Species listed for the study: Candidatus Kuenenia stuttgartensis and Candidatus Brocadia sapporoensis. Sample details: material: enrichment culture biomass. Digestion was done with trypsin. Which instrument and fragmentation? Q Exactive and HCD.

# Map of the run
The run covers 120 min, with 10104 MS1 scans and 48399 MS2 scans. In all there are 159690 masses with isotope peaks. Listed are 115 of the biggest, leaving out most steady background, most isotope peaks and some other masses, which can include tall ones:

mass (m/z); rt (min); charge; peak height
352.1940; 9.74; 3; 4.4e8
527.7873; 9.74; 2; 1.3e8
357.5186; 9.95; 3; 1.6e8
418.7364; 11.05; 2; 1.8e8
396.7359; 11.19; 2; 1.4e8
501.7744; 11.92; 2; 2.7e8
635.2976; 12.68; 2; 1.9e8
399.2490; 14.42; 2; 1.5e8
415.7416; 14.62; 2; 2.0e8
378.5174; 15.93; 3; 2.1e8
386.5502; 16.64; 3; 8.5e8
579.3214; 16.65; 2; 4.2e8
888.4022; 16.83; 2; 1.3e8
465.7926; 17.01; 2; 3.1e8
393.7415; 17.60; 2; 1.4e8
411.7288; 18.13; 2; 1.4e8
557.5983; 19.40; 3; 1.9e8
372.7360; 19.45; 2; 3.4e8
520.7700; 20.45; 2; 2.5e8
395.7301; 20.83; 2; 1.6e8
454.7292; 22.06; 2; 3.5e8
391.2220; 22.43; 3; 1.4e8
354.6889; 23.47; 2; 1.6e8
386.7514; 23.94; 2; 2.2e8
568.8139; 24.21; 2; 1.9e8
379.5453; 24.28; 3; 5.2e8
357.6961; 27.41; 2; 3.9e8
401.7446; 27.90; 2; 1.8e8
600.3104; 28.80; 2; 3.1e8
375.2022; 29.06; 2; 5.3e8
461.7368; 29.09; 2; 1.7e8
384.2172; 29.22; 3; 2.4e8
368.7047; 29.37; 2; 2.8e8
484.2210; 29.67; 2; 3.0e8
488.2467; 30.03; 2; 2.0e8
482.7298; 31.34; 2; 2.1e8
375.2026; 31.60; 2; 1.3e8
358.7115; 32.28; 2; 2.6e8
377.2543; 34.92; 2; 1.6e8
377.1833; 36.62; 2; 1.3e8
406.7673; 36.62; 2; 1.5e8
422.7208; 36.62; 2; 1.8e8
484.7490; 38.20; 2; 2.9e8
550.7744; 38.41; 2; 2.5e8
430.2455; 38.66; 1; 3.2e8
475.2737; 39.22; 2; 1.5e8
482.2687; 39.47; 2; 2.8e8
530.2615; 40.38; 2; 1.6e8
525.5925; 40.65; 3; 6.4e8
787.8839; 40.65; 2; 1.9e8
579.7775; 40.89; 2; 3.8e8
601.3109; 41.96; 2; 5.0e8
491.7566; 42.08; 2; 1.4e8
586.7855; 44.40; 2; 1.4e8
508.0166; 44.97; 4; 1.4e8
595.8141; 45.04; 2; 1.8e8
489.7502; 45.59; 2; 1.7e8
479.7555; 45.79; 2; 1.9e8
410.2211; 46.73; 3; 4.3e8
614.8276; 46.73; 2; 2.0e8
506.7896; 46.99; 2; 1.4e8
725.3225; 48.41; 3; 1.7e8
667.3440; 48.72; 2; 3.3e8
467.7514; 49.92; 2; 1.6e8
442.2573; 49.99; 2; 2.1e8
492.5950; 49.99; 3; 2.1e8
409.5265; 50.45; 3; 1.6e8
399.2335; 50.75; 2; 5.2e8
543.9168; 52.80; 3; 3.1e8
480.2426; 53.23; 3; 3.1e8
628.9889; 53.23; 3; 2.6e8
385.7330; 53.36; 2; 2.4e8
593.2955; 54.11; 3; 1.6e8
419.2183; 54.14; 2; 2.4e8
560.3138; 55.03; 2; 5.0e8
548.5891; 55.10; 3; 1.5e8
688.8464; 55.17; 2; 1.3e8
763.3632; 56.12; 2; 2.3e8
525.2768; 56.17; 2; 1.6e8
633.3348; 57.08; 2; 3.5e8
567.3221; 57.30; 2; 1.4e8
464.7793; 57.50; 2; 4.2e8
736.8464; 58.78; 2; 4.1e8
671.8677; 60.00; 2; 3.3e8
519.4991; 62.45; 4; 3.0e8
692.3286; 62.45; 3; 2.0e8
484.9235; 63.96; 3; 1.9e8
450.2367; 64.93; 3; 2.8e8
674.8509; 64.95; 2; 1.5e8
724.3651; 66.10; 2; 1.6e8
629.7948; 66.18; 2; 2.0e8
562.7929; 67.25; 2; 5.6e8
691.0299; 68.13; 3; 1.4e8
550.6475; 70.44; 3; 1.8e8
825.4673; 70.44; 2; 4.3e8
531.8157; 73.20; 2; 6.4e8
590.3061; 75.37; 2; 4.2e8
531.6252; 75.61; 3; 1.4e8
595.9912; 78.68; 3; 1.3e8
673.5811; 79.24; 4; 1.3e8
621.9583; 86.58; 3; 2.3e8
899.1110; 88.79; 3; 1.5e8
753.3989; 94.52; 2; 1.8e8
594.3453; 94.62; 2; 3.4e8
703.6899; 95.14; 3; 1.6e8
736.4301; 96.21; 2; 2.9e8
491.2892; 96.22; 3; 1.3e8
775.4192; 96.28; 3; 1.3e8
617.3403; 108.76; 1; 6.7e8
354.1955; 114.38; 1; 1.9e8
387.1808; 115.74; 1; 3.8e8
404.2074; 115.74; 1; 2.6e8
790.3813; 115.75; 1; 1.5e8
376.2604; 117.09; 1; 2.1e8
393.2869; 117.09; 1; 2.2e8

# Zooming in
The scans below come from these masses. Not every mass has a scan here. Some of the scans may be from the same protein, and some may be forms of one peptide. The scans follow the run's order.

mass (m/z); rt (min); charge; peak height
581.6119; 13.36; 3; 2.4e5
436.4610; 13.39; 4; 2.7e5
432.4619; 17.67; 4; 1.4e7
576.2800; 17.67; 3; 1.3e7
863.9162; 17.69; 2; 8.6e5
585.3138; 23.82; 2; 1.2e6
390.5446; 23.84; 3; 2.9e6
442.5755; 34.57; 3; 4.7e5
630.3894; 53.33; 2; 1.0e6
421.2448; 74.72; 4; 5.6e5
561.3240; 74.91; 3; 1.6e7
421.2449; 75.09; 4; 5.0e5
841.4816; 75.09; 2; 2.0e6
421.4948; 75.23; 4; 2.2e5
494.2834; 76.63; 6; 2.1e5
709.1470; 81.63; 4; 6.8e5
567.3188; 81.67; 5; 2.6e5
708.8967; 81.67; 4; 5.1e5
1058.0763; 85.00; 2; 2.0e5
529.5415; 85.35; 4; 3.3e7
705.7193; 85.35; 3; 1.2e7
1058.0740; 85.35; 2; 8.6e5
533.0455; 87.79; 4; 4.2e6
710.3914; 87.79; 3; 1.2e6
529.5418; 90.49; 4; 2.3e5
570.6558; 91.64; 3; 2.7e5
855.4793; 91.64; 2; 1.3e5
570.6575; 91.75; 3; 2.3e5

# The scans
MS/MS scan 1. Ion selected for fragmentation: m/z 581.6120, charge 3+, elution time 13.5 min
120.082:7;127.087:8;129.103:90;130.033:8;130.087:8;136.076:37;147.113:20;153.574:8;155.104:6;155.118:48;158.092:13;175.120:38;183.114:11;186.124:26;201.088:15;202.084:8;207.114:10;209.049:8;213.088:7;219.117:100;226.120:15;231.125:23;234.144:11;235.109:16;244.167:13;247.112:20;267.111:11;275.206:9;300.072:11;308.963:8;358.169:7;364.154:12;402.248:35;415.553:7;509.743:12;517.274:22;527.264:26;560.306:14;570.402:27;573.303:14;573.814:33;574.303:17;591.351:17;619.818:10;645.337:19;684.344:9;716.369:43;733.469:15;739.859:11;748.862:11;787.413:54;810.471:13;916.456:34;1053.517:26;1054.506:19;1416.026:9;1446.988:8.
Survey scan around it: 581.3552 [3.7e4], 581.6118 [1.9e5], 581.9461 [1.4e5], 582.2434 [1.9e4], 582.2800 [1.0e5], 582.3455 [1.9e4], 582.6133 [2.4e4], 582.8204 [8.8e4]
Peak assignments:
mz,ion
219.117,a2
787.413,y7
716.369,y6
175.120,y1
402.248,y3
916.456,y8
186.124,int. GK
1053.517,y9
527.264,y9^2
517.274,y4
247.112,b2
645.337,y5
201.088,int. EA
158.092,y1-NH3
267.111,int. HE
183.114,b2-CH4SO
748.862,y13^2
739.859,y13-H2O^2
619.818,y11^2
684.344,y12^2
Shortlist:
#1 M[+15.9949]VEEGKHEAAQDNLR (prob. 99%)
Protein: YfdX protein (kuste3993, Q1Q417, Kuenenia stuttgartiensis)

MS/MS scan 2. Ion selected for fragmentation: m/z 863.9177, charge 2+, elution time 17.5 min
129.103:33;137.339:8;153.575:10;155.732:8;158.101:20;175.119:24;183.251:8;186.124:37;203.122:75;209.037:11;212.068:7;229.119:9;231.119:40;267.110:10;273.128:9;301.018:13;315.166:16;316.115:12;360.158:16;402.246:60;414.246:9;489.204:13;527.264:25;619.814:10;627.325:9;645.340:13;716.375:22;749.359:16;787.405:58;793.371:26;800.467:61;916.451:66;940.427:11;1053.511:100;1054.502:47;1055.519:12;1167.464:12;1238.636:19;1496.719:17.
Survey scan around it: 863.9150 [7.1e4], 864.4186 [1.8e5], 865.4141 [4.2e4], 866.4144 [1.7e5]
Relative to scan 1, the neutral mass is about 15.99 Da lighter. Recurring here: that scan's y3, y5, y6, y7, y8, y9, y9^2 and y11^2. Moved by the same mass: scan 1's b2 to 231.119.
Peak assignments:
mz,ion
1053.511,y9
203.122,a2
916.451,y8
402.246,y3
787.405,y7
231.119,b2
186.124,int. GK
793.371,b7-H2O
527.264,y9^2
175.119,y1
716.375,y6
1238.636,y11
1496.719,y13
360.158,b3
315.166,int. EGK
645.340,y5
489.204,b4
316.115,int. EEG
940.427,b8
267.110,int. HE
619.814,y11^2
627.325,y5-H2O
229.119,int. VE
Shortlist:
#1 MVEEGKHEAAQDNLR (prob. 99%)
Protein: YfdX protein (kuste3993, Q1Q417, Kuenenia stuttgartiensis)

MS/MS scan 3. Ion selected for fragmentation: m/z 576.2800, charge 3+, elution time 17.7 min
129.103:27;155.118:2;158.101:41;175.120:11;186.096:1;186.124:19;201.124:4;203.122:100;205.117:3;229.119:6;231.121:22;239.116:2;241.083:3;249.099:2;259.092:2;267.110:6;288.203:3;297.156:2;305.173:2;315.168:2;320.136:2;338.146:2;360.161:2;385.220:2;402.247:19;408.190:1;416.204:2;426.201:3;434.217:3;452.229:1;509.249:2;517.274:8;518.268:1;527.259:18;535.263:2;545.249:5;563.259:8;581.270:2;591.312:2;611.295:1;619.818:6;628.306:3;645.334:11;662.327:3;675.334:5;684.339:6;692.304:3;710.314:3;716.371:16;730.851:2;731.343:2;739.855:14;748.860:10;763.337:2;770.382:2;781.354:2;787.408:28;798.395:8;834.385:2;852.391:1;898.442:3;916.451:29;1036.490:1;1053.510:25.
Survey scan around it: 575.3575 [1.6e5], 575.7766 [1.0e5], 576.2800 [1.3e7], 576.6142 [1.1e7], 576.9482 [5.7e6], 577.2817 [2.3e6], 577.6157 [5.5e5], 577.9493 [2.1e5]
The same neutral mass as scan 2, in a different charge state and at about the same time. The peaks in common include that scan's y3, y5, y6, y7, y8, y9, y9^2 and y11^2.
Peak assignments:
mz,ion
203.122,a2
916.451,y8
787.408,y7
1053.510,y9
402.247,y3
186.124,int. GK
527.259,y9^2
716.371,y6
739.855,y13-H2O^2
175.120,y1
645.334,y5
748.860,y13^2
517.274,y4
798.395,y14^2
267.110,int. HE
619.818,y11^2
229.119,int. VE
684.339,y12^2
675.334,y12-H2O^2
201.124,int. VE-CO
898.442,y8-H2O
241.083,int. EE-H2O
628.306,y5-NH3
288.203,y2
591.312,y10^2
249.099,int. HE-H2O
239.116,int. HE-CO
360.161,b3
385.220,y3-NH3
297.156,int. EGK-H2O
770.382,y7-NH3
315.168,int. EGK
320.136,int. HEA-H2O
259.092,int. EE
338.146,int. HEA
452.229,int. EGKH
1036.490,y9-NH3
Shortlist:
#1 MVEEGKHEAAQDNLR (prob. 99%)
Protein: YfdX protein (kuste3993, Q1Q417, Kuenenia stuttgartiensis)

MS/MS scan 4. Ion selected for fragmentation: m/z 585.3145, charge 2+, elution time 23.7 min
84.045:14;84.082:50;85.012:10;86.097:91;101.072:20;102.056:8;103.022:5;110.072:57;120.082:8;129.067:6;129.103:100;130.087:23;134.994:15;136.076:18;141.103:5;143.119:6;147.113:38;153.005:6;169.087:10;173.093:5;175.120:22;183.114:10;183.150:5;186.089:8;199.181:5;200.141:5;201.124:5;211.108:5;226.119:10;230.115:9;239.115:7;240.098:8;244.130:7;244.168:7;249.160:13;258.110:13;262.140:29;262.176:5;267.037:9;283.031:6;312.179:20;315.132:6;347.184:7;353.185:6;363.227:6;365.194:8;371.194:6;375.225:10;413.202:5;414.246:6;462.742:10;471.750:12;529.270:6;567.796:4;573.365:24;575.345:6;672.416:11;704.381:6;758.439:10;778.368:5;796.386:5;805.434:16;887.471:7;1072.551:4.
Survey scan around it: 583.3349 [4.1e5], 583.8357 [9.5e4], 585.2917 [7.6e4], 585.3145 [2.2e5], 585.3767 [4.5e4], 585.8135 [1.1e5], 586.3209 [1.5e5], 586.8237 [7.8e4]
Peak assignments:
mz,ion
129.103,y1-H2O
86.097,immonium L/I
110.072,immonium H
84.082,immonium K-NH3
147.113,y1
262.140,y2
130.087,y1-NH3
805.434,y7
84.045,immonium E-H2O
471.750,y8^2
462.742,y8-H2O^2
375.225,y3
365.194,b3
102.056,immonium E
244.130,y2-H2O
347.184,b3-H2O
704.381,y6
575.345,y5
778.368,b7-NH3
200.141,a2
211.108,b2-NH3
Shortlist:
#1 LNHTESLLDK (prob. 99%)
Protein: YfdX protein (kuste3993, Q1Q417, Kuenenia stuttgartiensis)

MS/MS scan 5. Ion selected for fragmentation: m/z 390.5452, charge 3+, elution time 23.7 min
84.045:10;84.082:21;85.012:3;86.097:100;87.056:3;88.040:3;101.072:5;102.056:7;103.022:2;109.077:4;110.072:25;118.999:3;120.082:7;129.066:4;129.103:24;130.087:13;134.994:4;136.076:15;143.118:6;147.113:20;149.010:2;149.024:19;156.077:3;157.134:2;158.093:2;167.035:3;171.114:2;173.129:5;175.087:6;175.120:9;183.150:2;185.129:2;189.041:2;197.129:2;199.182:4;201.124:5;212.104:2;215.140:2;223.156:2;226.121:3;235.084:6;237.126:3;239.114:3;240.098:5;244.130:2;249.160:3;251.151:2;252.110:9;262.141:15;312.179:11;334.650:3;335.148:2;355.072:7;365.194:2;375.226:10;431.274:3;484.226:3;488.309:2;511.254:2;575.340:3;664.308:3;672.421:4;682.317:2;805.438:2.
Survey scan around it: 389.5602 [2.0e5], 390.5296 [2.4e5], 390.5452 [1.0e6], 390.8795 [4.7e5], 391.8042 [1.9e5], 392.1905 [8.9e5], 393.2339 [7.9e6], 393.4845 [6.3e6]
The same neutral mass as scan 4, in a different charge state and at about the same time. Shared peaks include that scan's b3, y1, y2, y3, y5 and y7.
Peak assignments:
mz,ion
86.097,immonium L/I
110.072,immonium H
129.103,y1-H2O
84.082,immonium K-NH3
147.113,y1
262.141,y2
130.087,y1-NH3
84.045,immonium E-H2O
375.226,y3
252.110,int. NH
102.056,immonium E
173.129,int. SL-CO
201.124,int. SL
239.114,int. HT
88.040,immonium D
87.056,immonium N
575.340,y5
664.308,b6-H2O
365.194,b3
805.438,y7
682.317,b6
244.130,y2-H2O
488.309,y4
Shortlist:
#1 LNHTESLLDK (prob. 99%)
Protein: YfdX protein (kuste3993, Q1Q417, Kuenenia stuttgartiensis)

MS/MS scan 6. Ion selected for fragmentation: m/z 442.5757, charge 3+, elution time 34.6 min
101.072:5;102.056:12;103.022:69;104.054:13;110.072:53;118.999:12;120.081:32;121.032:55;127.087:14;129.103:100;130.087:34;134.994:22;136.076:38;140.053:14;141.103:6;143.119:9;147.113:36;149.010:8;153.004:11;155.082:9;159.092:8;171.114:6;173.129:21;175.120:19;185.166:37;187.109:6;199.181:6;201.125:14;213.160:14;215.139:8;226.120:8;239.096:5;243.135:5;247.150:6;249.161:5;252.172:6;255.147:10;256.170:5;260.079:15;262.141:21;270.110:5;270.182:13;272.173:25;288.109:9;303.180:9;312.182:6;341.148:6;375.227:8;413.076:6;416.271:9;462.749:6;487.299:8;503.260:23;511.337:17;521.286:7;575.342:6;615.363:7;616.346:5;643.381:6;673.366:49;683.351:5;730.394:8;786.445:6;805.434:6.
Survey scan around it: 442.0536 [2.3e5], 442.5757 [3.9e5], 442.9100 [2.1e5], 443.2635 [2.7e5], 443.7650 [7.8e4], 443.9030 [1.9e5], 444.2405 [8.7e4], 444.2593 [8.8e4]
Relative to scan 4, the neutral mass is about 156.09 Da heavier. Shared peaks include that scan's y1, y2, y3, y5 and y7. Shifted by that mass: that scan's b3 to 521.286 (b4 here).
Peak assignments:
mz,ion
129.103,a1
110.072,immonium H
147.113,y1
130.087,y1-NH3
262.141,y2
270.182,b2
102.056,immonium E
375.227,y3
521.286,b4
575.342,y5
252.172,b2-H2O
462.749,y8-H2O^2
805.434,y7
Shortlist:
#1 K[+27.9949]LNHTESLLDK (prob. 50%)
#2 [+27.9949]-KLNHTESLLDK (prob. 25%)
#3 something else (prob. 25%)
The fragments leave the site open.
Protein: YfdX protein (kuste3993, Q1Q417, Kuenenia stuttgartiensis), if the peptide is right

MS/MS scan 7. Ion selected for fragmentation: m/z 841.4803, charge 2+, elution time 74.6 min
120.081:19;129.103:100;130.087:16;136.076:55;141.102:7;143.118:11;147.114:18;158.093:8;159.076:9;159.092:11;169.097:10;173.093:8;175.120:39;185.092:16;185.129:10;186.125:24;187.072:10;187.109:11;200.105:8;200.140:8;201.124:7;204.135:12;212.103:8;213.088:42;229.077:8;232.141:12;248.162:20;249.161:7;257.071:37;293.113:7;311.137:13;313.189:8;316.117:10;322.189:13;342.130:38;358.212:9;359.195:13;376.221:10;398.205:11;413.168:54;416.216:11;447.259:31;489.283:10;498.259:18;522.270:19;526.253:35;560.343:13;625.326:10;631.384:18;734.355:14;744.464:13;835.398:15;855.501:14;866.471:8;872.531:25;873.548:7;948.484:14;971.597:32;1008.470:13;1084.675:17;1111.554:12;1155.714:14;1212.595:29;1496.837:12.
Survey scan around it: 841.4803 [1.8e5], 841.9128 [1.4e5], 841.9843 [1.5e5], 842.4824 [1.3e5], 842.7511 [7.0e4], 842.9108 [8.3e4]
Peak assignments:
mz,ion
129.103,y1-H2O
413.168,int. PDEA
342.130,int. PDE
526.253,int. PDEAL
971.597,y9
447.259,y4
872.531,y8
186.125,b2
248.162,y2
631.384,y6
147.114,y1
1084.675,y10
130.087,y1-NH3
855.501,y8-NH3
1155.714,y11
359.195,y3-NH3
744.464,y7
560.343,y5
1496.837,y14
398.205,b4
376.221,y3
169.097,b2-NH3
625.326,int. PDEALV
316.117,int. DEA
358.212,y3-H2O
313.189,int. QLA
Shortlist:
#1 GKPDEALVQLALAQTK (prob. 99%)
Protein: YfdX protein (kuste3993, Q1Q417, Kuenenia stuttgartiensis)

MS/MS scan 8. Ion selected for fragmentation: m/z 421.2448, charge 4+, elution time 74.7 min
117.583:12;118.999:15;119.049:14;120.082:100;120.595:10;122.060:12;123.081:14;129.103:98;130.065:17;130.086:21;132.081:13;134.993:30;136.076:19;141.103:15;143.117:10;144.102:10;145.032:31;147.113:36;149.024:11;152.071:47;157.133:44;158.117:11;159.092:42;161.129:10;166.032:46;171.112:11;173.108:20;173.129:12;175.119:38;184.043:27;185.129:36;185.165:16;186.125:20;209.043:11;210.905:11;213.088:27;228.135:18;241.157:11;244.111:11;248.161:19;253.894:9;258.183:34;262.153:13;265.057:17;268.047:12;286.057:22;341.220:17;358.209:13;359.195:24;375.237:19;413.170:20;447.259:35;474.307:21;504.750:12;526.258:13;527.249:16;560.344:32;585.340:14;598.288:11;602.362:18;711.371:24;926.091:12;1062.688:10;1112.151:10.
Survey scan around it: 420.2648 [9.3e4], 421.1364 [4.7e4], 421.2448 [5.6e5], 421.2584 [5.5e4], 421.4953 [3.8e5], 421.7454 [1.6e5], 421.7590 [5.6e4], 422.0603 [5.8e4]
The same neutral mass as scan 7, in a different charge state and at about the same time. Recurring here: scan 7's b2, y1, y2, y4 and y5.
Peak assignments:
mz,ion
129.103,y1-H2O
147.113,y1
447.259,y4
560.344,y5
359.195,y3-NH3
711.371,b7
130.086,y1-NH3
186.125,b2
248.161,y2
527.249,b5
358.209,y3-H2O
598.288,b6
Shortlist:
#1 GKPDEALVQLALAQTK (prob. 99%)
Protein: YfdX protein (kuste3993, Q1Q417, Kuenenia stuttgartiensis)

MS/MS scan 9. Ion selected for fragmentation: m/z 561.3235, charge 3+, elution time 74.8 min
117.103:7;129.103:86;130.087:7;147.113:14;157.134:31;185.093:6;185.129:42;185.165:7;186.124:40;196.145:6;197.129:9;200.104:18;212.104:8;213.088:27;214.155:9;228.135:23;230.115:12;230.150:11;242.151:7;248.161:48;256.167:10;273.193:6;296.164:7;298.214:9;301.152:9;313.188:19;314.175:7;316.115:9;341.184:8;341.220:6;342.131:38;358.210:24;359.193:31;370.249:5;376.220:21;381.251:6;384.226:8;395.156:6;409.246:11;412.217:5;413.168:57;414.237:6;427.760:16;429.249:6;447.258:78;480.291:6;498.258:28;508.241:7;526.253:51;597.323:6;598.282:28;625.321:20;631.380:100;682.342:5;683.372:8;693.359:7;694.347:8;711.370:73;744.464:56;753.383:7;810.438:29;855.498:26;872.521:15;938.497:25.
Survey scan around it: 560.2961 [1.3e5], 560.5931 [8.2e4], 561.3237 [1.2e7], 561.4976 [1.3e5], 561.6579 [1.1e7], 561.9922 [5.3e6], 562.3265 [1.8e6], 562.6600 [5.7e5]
Same neutral mass as scan 8, at another charge and at about the same time. The peaks in common include scan 8's b2, b6, b7, y1, y2 and y4.
Peak assignments:
mz,ion
631.380,y6
129.103,y1-H2O
447.258,y4
711.370,b7
413.168,int. PDEA
744.464,y7
526.253,int. PDEAL
248.161,y2
185.129,int. AL
186.124,b2
342.131,int. PDE
359.193,y3-NH3
157.134,int. AL-CO
810.438,b8
598.282,b6
213.088,int. PD
855.498,y8-NH3
938.497,b9
358.210,y3-H2O
228.135,int. VQ
376.220,y3
625.321,int. PDEALV
313.188,int. QLA
200.104,int. AQ
427.760,y8-H2O^2
872.521,y8
147.113,y1
230.115,int. QT
230.150,y2-H2O
256.167,int. ALA
214.155,int. QL-CO
301.152,int. AQT
316.115,int. DEA
298.214,int. LAL
683.372,a7
694.347,b7-NH3
384.226,int. ALAQ
341.184,int. KPD
212.104,int. QT-H2O
242.151,int. QL
693.359,b7-H2O
130.087,y1-NH3
314.175,int. EAL
296.164,int. EAL-H2O
414.237,int. LAQT
341.220,int. LVQ
429.249,y4-H2O
185.093,int. PD-CO
Shortlist:
#1 GKPDEALVQLALAQTK (prob. 99%)
Protein: YfdX protein (kuste3993, Q1Q417, Kuenenia stuttgartiensis)

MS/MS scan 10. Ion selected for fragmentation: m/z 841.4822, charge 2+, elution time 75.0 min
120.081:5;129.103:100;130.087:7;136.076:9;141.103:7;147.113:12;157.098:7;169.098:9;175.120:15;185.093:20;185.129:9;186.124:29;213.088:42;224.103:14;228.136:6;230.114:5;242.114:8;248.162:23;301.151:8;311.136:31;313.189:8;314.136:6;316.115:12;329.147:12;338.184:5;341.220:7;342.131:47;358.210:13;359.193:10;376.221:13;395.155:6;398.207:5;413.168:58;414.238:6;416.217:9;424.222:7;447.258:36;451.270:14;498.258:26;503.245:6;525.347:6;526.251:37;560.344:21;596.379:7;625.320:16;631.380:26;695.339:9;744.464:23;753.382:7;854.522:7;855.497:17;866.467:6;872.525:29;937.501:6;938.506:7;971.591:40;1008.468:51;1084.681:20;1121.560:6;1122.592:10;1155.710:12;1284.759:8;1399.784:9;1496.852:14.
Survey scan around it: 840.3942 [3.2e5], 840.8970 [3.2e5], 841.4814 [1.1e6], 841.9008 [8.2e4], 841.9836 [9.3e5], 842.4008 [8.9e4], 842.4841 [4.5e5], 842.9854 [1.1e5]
The same neutral mass as scan 8, in a different charge state and at about the same time. The peaks in common include scan 8's b2, y1, y2, y4 and y5.
Peak assignments:
mz,ion
129.103,y1-H2O
413.168,int. PDEA
342.131,int. PDE
971.591,y9
526.251,int. PDEAL
447.258,y4
186.124,b2
872.525,y8
631.380,y6
248.162,y2
744.464,y7
560.344,y5
1084.681,y10
855.497,y8-NH3
625.320,int. PDEALV
1496.852,y14
376.221,y3
358.210,y3-H2O
1155.710,y11
147.113,y1
316.115,int. DEA
359.193,y3-NH3
169.098,b2-NH3
1399.784,y13
1284.759,y12
313.189,int. QLA
301.151,int. AQT
938.506,b9
130.087,y1-NH3
341.220,int. LVQ
414.238,int. LAQT
398.207,b4
Shortlist:
#1 GKPDEALVQLALAQTK (prob. 99%)
Protein: YfdX protein (kuste3993, Q1Q417, Kuenenia stuttgartiensis)

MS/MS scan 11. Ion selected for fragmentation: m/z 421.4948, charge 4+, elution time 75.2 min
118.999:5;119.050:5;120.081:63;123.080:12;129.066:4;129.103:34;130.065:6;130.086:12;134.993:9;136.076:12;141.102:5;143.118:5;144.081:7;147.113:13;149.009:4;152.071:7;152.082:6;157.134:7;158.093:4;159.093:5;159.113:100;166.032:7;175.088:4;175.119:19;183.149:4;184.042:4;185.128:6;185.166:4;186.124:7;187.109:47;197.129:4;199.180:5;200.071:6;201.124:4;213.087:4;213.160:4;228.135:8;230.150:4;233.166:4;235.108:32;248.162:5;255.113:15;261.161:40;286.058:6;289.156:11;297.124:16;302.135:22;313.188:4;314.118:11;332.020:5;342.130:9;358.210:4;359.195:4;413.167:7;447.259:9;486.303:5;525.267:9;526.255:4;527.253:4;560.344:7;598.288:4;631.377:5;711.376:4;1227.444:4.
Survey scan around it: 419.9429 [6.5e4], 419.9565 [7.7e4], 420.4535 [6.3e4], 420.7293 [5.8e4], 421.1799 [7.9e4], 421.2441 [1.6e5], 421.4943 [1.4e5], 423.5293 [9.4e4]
Peak assignments:
mz,ion
129.103,y1-H2O
147.113,y1
130.086,y1-NH3
447.259,y4
186.124,b2
560.344,y5
631.377,y6
486.303,y9^2
248.162,y2
598.288,b6
527.253,b5
359.195,y3-NH3
711.376,b7
230.150,y2-H2O
358.210,y3-H2O
Shortlist:
#1 GKPDEALVQLALAQTK selected as M+1 (prob. 90%)
Protein: YfdX protein (kuste3993, Q1Q417, Kuenenia stuttgartiensis)

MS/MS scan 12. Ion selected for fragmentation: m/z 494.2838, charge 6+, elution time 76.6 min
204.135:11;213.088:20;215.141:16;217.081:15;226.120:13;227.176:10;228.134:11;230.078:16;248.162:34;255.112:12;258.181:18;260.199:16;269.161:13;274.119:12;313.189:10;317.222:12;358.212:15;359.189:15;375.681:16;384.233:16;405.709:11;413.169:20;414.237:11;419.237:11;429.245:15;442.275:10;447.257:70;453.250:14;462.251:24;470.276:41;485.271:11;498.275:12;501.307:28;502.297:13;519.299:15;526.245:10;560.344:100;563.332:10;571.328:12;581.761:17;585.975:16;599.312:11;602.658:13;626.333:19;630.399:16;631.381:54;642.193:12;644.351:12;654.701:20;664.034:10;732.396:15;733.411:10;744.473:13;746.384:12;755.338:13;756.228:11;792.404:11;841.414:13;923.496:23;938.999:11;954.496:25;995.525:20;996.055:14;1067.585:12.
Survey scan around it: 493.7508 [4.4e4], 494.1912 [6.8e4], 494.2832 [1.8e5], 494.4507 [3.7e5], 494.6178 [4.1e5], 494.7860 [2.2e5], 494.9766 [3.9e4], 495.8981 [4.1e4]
Against scan 8, the neutral mass is about 1278.71 Da heavier. Shared peaks include that scan's y2, y4 and y5.
Peak assignments:
mz,ion
560.344,y5
447.257,y4
631.381,y6
248.162,y2
462.251,b8^2
923.496,b8
413.169,int. PDEA
213.088,int. PD
995.525,b18^2
626.333,b17^3
217.081,int. ES
359.189,y3-NH3
429.245,y4-H2O
358.212,y3-H2O
453.250,b8-H2O^2
744.473,y7
602.658,b16^3
938.999,b17^2
414.237,int. LDKG
405.709,b7^2
228.134,int. LN
792.404,b7-H2O
664.034,b18^3
313.189,int. QLA
227.176,int. LL
Shortlist:
#1 KLNHTESLLDKGKPDEALVQLALAQTK (prob. 90%)
Protein: YfdX protein (kuste3993, Q1Q417, Kuenenia stuttgartiensis)

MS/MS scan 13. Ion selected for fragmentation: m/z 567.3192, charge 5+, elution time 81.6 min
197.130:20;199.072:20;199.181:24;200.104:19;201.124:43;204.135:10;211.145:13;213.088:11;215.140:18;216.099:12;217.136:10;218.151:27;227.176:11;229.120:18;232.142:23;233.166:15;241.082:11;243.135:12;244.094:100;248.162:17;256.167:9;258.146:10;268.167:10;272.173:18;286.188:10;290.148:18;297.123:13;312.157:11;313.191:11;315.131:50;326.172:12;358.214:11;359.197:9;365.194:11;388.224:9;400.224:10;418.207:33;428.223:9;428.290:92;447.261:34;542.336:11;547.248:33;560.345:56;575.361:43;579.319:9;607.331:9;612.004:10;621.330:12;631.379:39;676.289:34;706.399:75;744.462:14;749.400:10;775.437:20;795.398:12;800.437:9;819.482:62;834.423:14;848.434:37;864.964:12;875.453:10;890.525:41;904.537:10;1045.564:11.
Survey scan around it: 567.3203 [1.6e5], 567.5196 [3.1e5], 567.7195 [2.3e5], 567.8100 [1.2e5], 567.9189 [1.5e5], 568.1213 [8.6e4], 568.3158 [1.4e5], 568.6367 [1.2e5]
Against scan 12, the neutral mass is about 128.10 Da lighter. The peaks in common include that scan's y2, y4, y5, y6 and y7. Shifted by that mass, divided by the ion's charge: scan 12's b8 to 795.398 (b7 here), b18^3 to 621.330 (b17^3 here).
Peak assignments:
mz,ion
560.345,y5
631.379,y6
447.261,y4
248.162,y2
744.462,y7
621.330,b17^3
795.398,b7
542.336,y5-H2O
358.214,y3-H2O
365.194,b3
359.197,y3-NH3
Shortlist:
#1 LNHTESLLDKGKPDEALVQLALAQTK (prob. 90%)
Protein: YfdX protein (kuste3993, Q1Q417, Kuenenia stuttgartiensis)

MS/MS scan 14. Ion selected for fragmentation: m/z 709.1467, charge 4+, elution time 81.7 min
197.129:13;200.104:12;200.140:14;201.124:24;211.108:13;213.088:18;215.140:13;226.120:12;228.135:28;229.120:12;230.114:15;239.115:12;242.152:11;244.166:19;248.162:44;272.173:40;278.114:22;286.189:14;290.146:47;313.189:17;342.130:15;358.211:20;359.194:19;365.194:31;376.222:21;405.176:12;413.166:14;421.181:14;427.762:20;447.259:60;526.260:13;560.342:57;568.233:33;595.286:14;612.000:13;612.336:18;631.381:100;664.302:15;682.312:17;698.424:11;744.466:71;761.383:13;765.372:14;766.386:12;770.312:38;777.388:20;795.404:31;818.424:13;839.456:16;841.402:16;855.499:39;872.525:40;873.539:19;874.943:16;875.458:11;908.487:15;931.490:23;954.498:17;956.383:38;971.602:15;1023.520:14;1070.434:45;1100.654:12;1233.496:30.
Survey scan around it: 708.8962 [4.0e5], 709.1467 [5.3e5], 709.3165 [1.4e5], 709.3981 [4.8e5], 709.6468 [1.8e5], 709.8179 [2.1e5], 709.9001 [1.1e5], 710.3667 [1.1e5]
Peak assignments:
mz,ion
631.381,y6
744.466,y7
447.259,y4
560.342,y5
248.162,y2
872.525,y8
855.499,y8-NH3
795.404,b7
365.194,b3
228.135,b2
201.124,int. SL
931.490,b17^2
376.222,y3
427.762,y8-H2O^2
777.388,b7-H2O
358.211,y3-H2O
359.194,y3-NH3
213.088,int. PD
313.189,int. QLA
874.943,b16^2
971.602,y9
230.114,int. QT
664.302,b6-H2O
908.487,b8
342.130,int. PDE
413.166,int. PDEA
1023.520,b9
200.140,a2
595.286,b5
211.108,b2-NH3
229.120,int. LD
239.115,int. HT
200.104,int. AQ
242.152,int. QL
Shortlist:
#1 LNHTESLLDKGKPDEALVQLALAQTK selected as M+1 (prob. 99%)
Protein: YfdX protein (kuste3993, Q1Q417, Kuenenia stuttgartiensis)

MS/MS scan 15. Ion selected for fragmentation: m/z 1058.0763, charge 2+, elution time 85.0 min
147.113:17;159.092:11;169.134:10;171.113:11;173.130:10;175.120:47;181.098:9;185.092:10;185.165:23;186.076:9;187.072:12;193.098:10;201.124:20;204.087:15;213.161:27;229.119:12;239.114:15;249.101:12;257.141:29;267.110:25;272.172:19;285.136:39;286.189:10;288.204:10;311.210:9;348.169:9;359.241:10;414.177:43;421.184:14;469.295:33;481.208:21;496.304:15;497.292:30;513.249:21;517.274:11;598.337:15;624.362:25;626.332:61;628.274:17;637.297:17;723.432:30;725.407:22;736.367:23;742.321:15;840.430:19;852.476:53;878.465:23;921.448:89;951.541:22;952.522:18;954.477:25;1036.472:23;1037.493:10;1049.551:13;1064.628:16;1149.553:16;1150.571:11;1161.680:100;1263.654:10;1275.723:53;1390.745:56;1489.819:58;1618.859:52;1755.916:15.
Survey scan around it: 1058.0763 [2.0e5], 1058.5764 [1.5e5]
Peak assignments:
mz,ion
1161.680,y10
626.332,b5
1489.819,y13
1390.745,y12
852.476,y7
1275.723,y11
1618.859,y14
175.120,y1
414.177,int. FHE
285.136,int. FH
469.295,a4
497.292,b4
723.432,y6
257.141,int. FH-CO
213.161,b2
624.362,y5
267.110,int. HE
954.477,b8
185.165,a2
878.465,y15^2
725.407,b6
951.541,y8
513.249,int. VFHE
481.208,int. HEVD
201.124,int. EV-CO
840.430,b7
1064.628,y9
598.337,a5
496.304,y4
1755.916,y15
239.114,int. HE-CO
229.119,int. EV
249.101,int. HE-H2O
288.204,y2
359.241,y3
Shortlist:
#1 LVFHEVDNPLVEVQHALR (prob. 99%)
Protein: YfdX protein (kuste3993, Q1Q417, Kuenenia stuttgartiensis)

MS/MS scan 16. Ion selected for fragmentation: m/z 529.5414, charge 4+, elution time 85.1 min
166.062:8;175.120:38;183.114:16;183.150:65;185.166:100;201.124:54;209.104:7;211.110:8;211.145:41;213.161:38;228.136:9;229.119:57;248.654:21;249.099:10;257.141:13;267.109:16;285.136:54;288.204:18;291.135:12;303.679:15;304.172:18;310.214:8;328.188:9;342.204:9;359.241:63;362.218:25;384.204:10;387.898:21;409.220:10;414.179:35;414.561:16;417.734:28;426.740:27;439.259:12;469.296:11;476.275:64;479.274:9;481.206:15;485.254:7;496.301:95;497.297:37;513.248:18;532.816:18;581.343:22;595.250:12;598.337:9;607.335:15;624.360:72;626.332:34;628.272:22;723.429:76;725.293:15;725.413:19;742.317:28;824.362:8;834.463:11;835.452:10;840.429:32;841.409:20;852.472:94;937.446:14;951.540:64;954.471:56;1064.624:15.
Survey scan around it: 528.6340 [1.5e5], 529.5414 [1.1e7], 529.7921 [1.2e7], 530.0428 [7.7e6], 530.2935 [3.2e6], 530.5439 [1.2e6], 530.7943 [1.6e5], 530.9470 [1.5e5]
Same neutral mass as scan 15, in a different charge state and at about the same time. Shared peaks include that scan's y2, y3, y4, y5, y6, y7, y8 and y9.
Peak assignments:
mz,ion
185.166,a2
496.301,y4
852.472,y7
723.429,y6
624.360,y5
183.150,int. PL-CO
476.275,y8^2
951.540,y8
359.241,y3
229.119,int. EV
954.471,b8
201.124,int. EV-CO
285.136,int. FH
211.145,int. PL
175.120,y1
213.161,b2
414.179,int. FHE
626.332,b5
840.429,b7
417.734,y7-H2O^2
426.740,y7^2
362.218,y6^2
581.343,y10^2
248.654,y4^2
387.898,y10^3
288.204,y2
513.248,int. VFHE
304.172,y5-NH3^2
532.816,y9^2
267.109,int. HE
481.206,int. HEVD
607.335,y5-NH3
1064.624,y9
937.446,b8-NH3
257.141,int. FH-CO
439.259,int. PLVE
834.463,y7-H2O
249.099,int. HE-H2O
835.452,y7-NH3
384.204,int. VFH
342.204,int. LVE
598.337,a5
228.136,int. VQ
479.274,b4-H2O
328.188,int. VEV
211.110,int. EV-H2O
310.214,int. PLV
209.104,int. HA
Shortlist:
#1 LVFHEVDNPLVEVQHALR (prob. 99%)
Protein: YfdX protein (kuste3993, Q1Q417, Kuenenia stuttgartiensis)

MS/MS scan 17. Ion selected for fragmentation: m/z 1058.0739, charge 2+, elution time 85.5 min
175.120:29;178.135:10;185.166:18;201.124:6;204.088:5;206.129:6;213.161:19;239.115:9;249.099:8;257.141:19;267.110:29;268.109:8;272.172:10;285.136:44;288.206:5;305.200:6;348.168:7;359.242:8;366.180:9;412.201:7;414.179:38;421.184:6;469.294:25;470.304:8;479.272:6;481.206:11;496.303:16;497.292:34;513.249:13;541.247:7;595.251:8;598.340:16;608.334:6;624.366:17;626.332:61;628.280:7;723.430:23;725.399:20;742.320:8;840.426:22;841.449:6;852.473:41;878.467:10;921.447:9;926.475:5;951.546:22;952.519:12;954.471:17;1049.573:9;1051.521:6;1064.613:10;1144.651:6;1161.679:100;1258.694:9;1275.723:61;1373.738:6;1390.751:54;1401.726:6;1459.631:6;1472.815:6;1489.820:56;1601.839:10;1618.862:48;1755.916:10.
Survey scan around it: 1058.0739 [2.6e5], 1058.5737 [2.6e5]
The same neutral mass as scan 16, at another charge and at about the same time. Shared peaks include that scan's y2, y3, y4, y5, y6, y7, y8 and y9.
Peak assignments:
mz,ion
1161.679,y10
1275.723,y11
626.332,b5
1489.820,y13
1390.751,y12
1618.862,y14
285.136,int. FH
852.473,y7
414.179,int. FHE
497.292,b4
267.110,int. HE
175.120,y1
469.294,a4
723.430,y6
840.426,b7
951.546,y8
725.399,b6
213.161,b2
257.141,int. FH-CO
185.166,a2
624.366,y5
954.471,b8
598.340,a5
496.303,y4
513.249,int. VFHE
481.206,int. HEVD
1601.839,b14-H2O
878.467,y15^2
1064.613,y9
1755.916,y15
1258.694,y11-NH3
1049.573,p-NH3^2
239.115,int. HE-CO
366.180,int. HEV
359.242,y3
249.099,int. HE-H2O
348.168,int. HEV-H2O
1144.651,y10-NH3
479.272,b4-H2O
1051.521,b9
1373.738,y12-NH3
926.475,a8
288.206,y2
Shortlist:
#1 LVFHEVDNPLVEVQHALR (prob. 99%)
Protein: YfdX protein (kuste3993, Q1Q417, Kuenenia stuttgartiensis)

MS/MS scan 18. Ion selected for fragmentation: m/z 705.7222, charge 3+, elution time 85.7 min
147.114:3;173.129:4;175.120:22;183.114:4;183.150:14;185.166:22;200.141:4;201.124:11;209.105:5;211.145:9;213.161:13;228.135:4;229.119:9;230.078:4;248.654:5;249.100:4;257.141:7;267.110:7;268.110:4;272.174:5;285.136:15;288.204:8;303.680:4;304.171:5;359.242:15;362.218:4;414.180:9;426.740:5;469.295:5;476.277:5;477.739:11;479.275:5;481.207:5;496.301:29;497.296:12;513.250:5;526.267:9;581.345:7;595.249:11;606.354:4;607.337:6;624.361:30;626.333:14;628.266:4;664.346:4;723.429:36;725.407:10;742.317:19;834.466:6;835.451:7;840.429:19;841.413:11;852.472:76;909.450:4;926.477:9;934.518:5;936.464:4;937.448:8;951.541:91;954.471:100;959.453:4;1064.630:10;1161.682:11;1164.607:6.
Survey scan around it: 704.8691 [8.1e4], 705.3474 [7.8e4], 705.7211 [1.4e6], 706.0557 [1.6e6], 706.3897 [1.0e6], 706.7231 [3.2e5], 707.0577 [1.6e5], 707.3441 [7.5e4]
The same neutral mass as scan 15, in a different charge state. Shared peaks include scan 15's y3, y4, y5, y6, y7, y8, y9 and y10.
Peak assignments:
mz,ion
954.471,b8
951.541,y8
852.472,y7
723.429,y6
624.361,y5
496.301,y4
175.120,y1
185.166,a2
840.429,b7
285.136,int. FH
359.242,y3
183.150,int. PL-CO
626.333,b5
213.161,b2
477.739,b8^2
201.124,int. EV-CO
1161.682,y10
725.407,b6
1064.630,y9
414.180,int. FHE
211.145,int. PL
926.477,a8
229.119,int. EV
526.267,b9^2
937.448,b8-NH3
288.204,y2
267.110,int. HE
257.141,int. FH-CO
581.345,y10^2
835.451,y7-NH3
834.466,y7-H2O
607.337,y5-NH3
1164.607,b10
479.275,b4-H2O
934.518,y8-NH3
248.654,y4^2
476.277,y8^2
304.171,y5-NH3^2
513.250,int. VFHE
481.207,int. HEVD
426.740,y7^2
209.105,int. HA
228.135,int. VQ
249.100,int. HE-H2O
230.078,int. DN
362.218,y6^2
200.141,int. VQ-CO
936.464,b8-H2O
Shortlist:
#1 LVFHEVDNPLVEVQHALR (prob. 99%)
Protein: YfdX protein (kuste3993, Q1Q417, Kuenenia stuttgartiensis)

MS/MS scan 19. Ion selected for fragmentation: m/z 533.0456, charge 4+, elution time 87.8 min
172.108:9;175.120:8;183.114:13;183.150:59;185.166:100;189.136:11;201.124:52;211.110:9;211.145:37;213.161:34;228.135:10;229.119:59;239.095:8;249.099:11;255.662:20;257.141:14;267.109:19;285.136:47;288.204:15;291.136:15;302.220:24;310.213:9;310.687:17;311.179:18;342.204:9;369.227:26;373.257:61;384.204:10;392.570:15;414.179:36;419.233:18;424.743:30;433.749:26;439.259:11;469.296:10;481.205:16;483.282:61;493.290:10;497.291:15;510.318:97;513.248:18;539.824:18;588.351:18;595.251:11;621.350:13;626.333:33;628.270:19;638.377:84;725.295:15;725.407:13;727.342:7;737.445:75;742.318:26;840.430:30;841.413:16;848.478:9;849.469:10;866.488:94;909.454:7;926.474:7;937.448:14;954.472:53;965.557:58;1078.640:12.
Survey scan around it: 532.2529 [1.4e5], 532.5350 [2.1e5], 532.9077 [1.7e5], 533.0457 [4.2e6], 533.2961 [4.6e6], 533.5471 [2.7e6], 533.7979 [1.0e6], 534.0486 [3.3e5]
Relative to scan 18, this peptide measures about 14.01 Da heavier. The peaks in common include scan 18's b2, b5, b6, b7 and b8. Shifted by that mass, divided by the ion's charge: that scan's y2 to 302.220, y3 to 373.257, y4 to 510.318, y4^2 to 255.662, y5 to 638.377.
Peak assignments:
mz,ion
185.166,a2
510.318,y4
866.488,y7
638.377,y5
737.445,y6
483.282,y8^2
373.257,y3
229.119,int. EV
183.150,int. PL-CO
965.557,y8
954.472,b8
201.124,int. EV-CO
285.136,int. FH
211.145,int. PL
414.179,int. FHE
213.161,b2
626.333,b5
424.743,y7-H2O^2
840.430,b7
369.227,y6^2
433.749,y7^2
302.220,y2
255.662,y4^2
267.109,int. HE
588.351,y10^2
311.179,y5-NH3^2
513.248,int. VFHE
539.824,y9^2
481.205,int. HEVD
392.570,y10^3
497.291,b4
937.448,b8-NH3
257.141,int. FH-CO
725.407,b6
621.350,y5-NH3
1078.640,y9
439.259,int. PLVE
189.136,y1
249.099,int. HE-H2O
469.296,a4
493.290,y4-NH3
849.469,y7-NH3
384.204,int. VFH
228.135,int. VQ
848.478,y7-H2O
172.108,y1-NH3
342.204,int. LVE
310.213,int. PLV
211.110,int. EV-H2O
926.474,a8
Shortlist:
#1 LVFHEVDNPLVEVQHALR[+14.0157] (prob. 90%)
Protein: YfdX protein (kuste3993, Q1Q417, Kuenenia stuttgartiensis)

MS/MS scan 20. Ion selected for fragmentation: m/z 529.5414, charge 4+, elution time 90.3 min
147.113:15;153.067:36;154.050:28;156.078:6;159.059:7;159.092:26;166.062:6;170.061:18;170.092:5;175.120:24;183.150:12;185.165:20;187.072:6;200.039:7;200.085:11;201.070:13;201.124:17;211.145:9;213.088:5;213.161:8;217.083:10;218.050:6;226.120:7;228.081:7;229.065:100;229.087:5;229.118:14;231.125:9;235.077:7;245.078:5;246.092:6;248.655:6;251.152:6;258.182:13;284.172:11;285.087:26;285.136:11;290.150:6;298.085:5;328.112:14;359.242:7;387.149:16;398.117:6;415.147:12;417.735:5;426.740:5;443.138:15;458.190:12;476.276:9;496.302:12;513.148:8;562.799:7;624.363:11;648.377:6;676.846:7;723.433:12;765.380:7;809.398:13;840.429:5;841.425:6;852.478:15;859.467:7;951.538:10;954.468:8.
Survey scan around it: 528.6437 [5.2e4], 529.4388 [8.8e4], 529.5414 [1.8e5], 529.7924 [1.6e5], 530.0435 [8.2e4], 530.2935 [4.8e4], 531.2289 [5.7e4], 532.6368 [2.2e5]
Same precursor as scan 16, but 5 min later. Recurring here: scan 16's y4, y4^2, y5, y6, y7, y7^2, y8 and y8^2.
Peak assignments:
mz,ion
175.120,y1
185.165,a2
852.478,y7
723.433,y6
496.302,y4
458.190,int. EVDN
624.363,y5
951.538,y8
476.276,y8^2
954.468,b8
213.161,b2
359.242,y3
248.655,y4^2
426.740,y7^2
840.429,b7
417.735,y7-H2O^2
Shortlist:
#1 LVFHEVDNPLVEVQHALR (prob. 99%)
Protein: YfdX protein (kuste3993, Q1Q417, Kuenenia stuttgartiensis)

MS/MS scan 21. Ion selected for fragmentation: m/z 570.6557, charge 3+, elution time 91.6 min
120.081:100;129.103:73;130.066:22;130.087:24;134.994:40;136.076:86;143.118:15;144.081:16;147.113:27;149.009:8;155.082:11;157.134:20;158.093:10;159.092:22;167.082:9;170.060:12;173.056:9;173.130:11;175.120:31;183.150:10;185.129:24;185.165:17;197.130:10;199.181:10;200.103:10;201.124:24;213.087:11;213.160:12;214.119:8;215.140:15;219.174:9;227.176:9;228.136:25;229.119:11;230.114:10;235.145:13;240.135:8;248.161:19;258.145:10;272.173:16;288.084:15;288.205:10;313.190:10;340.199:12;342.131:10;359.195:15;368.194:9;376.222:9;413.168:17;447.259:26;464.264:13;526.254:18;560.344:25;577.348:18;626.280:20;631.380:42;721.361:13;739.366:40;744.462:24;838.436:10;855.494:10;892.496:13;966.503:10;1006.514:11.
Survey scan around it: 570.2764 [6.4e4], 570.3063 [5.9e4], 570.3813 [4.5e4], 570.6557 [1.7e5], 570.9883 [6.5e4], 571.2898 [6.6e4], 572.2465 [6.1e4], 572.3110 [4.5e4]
Against scan 8, the neutral mass is about 28.00 Da heavier. Shared peaks include scan 8's y1, y2, y4 and y5. Moved by the same mass: that scan's b2 to 214.119, b6 to 626.280, b7 to 739.366.
Peak assignments:
mz,ion
129.103,y1-H2O
631.380,y6
739.366,b7
147.113,y1
447.259,y4
560.344,y5
130.087,y1-NH3
744.462,y7
626.280,b6
248.161,y2
526.254,int. PDEAL
413.168,int. PDEA
359.195,y3-NH3
721.361,b7-H2O
855.494,y8-NH3
838.436,b8
313.190,int. QLA
342.131,int. PDE
376.222,y3
214.119,b2
Shortlist:
#1 [+27.9949]-GKPDEALVQLALAQTK (prob. 80%)
#2 something else (prob. 20%)
Protein: YfdX protein (kuste3993, Q1Q417, Kuenenia stuttgartiensis), if the peptide is right

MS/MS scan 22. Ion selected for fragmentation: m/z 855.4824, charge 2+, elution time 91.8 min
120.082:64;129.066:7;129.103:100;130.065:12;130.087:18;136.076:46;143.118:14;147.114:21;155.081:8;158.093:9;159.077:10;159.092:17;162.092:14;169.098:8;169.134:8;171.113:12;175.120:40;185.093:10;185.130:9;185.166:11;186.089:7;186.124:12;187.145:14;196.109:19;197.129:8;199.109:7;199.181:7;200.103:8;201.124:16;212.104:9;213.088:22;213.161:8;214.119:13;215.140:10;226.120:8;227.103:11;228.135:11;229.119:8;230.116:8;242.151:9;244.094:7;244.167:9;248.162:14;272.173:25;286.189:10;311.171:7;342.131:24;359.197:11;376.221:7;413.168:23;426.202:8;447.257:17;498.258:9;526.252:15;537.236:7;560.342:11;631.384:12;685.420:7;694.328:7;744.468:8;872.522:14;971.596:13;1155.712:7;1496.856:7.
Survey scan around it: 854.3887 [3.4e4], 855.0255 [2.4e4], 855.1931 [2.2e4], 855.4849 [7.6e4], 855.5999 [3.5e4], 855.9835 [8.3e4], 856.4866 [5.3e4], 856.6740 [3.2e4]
Against scan 8, the neutral mass is about 28.00 Da heavier. The peaks in common include that scan's y1, y2, y4 and y5. Moved by the same mass: that scan's b2 to 214.119.
Peak assignments:
mz,ion
129.103,y1-H2O
342.131,int. PDE
413.168,int. PDEA
147.114,y1
196.109,b2-H2O
130.087,y1-NH3
447.257,y4
526.252,int. PDEAL
872.522,y8
248.162,y2
214.119,b2
971.596,y9
631.384,y6
186.124,a2
359.197,y3-NH3
560.342,y5
744.468,y7
426.202,b4
376.221,y3
537.236,b5-H2O
311.171,b3
1496.856,y14
1155.712,y11
Shortlist:
#1 [+27.9949]-GKPDEALVQLALAQTK (prob. 80%)
#2 GK[+27.9949]PDEALVQLALAQTK (prob. 10%)
The fragments leave the site open.
Protein: YfdX protein (kuste3993, Q1Q417, Kuenenia stuttgartiensis)

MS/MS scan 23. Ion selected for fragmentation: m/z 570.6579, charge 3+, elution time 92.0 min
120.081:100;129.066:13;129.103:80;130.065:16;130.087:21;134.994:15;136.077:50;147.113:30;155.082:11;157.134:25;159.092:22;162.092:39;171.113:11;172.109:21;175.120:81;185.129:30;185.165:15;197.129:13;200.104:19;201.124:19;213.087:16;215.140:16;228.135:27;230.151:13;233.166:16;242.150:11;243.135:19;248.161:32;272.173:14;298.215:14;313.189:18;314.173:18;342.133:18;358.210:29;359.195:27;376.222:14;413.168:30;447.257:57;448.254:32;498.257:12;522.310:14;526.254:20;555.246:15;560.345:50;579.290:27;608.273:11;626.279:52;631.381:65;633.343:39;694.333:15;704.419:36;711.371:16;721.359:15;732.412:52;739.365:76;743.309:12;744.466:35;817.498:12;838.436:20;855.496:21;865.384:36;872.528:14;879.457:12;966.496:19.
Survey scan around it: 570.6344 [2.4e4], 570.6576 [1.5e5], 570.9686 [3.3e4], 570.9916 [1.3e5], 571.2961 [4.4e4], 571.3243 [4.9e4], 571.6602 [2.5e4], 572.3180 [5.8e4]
Against scan 8, the neutral mass is about 28.00 Da heavier. The peaks in common include scan 8's y1, y2, y4 and y5. Moved by the same mass: that scan's b5 to 555.246, b6 to 626.279, b7 to 739.365.
Peak assignments:
mz,ion
129.103,y1-H2O
739.365,b7
631.381,y6
447.257,y4
626.279,b6
560.345,y5
744.466,y7
248.161,y2
413.168,int. PDEA
147.113,y1
358.210,y3-H2O
359.195,y3-NH3
130.087,y1-NH3
855.496,y8-NH3
526.254,int. PDEAL
838.436,b8
966.496,b9
342.133,int. PDE
314.173,int. EAL
313.189,int. QLA
711.371,a7
721.359,b7-H2O
555.246,b5
376.222,y3
872.528,y8
298.215,int. LAL
230.151,y2-H2O
608.273,b6-H2O
Shortlist:
#1 [+27.9949]-GKPDEALVQLALAQTK (prob. 70%)
#2 something else (prob. 30%)
Protein: YfdX protein (kuste3993, Q1Q417, Kuenenia stuttgartiensis), if the peptide is right

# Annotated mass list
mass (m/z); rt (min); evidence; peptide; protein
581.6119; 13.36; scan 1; M[+15.9949]VEEGKHEAAQDNLR; YfdX protein (Q1Q417)
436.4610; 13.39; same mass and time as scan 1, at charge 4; M[+15.9949]VEEGKHEAAQDNLR; YfdX protein (Q1Q417)
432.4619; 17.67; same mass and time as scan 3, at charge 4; MVEEGKHEAAQDNLR; YfdX protein (Q1Q417)
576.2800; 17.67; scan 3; MVEEGKHEAAQDNLR; YfdX protein (Q1Q417)
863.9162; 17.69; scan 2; MVEEGKHEAAQDNLR; YfdX protein (Q1Q417)
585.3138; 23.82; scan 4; LNHTESLLDK; YfdX protein (Q1Q417)
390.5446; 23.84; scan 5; LNHTESLLDK; YfdX protein (Q1Q417)
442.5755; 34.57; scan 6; K[+27.9949]LNHTESLLDK (uncertain); YfdX protein (Q1Q417), if the peptide is right
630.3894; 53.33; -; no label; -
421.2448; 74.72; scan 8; GKPDEALVQLALAQTK; YfdX protein (Q1Q417)
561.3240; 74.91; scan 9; GKPDEALVQLALAQTK; YfdX protein (Q1Q417)
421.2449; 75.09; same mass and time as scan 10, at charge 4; GKPDEALVQLALAQTK; YfdX protein (Q1Q417)
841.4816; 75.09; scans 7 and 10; GKPDEALVQLALAQTK; YfdX protein (Q1Q417)
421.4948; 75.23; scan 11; GKPDEALVQLALAQTK selected as M+1; YfdX protein (Q1Q417)
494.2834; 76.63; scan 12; KLNHTESLLDKGKPDEALVQLALAQTK; YfdX protein (Q1Q417)
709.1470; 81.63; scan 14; LNHTESLLDKGKPDEALVQLALAQTK selected as M+1; YfdX protein (Q1Q417)
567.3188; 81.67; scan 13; LNHTESLLDKGKPDEALVQLALAQTK; YfdX protein (Q1Q417)
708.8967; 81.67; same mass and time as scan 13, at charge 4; LNHTESLLDKGKPDEALVQLALAQTK; YfdX protein (Q1Q417)
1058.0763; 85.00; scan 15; LVFHEVDNPLVEVQHALR; YfdX protein (Q1Q417)
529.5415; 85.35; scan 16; LVFHEVDNPLVEVQHALR; YfdX protein (Q1Q417)
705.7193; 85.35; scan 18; LVFHEVDNPLVEVQHALR; YfdX protein (Q1Q417)
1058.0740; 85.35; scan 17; LVFHEVDNPLVEVQHALR; YfdX protein (Q1Q417)
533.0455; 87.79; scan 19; LVFHEVDNPLVEVQHALR[+14.0157]; YfdX protein (Q1Q417)
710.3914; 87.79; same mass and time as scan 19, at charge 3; LVFHEVDNPLVEVQHALR[+14.0157]; YfdX protein (Q1Q417)
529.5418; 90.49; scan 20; LVFHEVDNPLVEVQHALR; YfdX protein (Q1Q417)
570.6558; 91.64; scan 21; [+27.9949]-GKPDEALVQLALAQTK (uncertain); YfdX protein (Q1Q417), if the peptide is right
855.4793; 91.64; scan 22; [+27.9949]-GKPDEALVQLALAQTK (site uncertain); YfdX protein (Q1Q417)
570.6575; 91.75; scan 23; [+27.9949]-GKPDEALVQLALAQTK (uncertain); YfdX protein (Q1Q417), if the peptide is right

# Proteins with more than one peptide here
- Scans 1, 2, 3, 4, 5, 7, 8, 9, 10, 11, 12, 13, 14, 15, 16, 17, 18, 19, 20 and 22: 6 peptides of YfdX protein (kuste3993, Q1Q417, Kuenenia stuttgartiensis). These scans cover residues 202-228, 232-249 and 254-268 of its 345 residues. Scans 6, 21 and 23 may belong here too.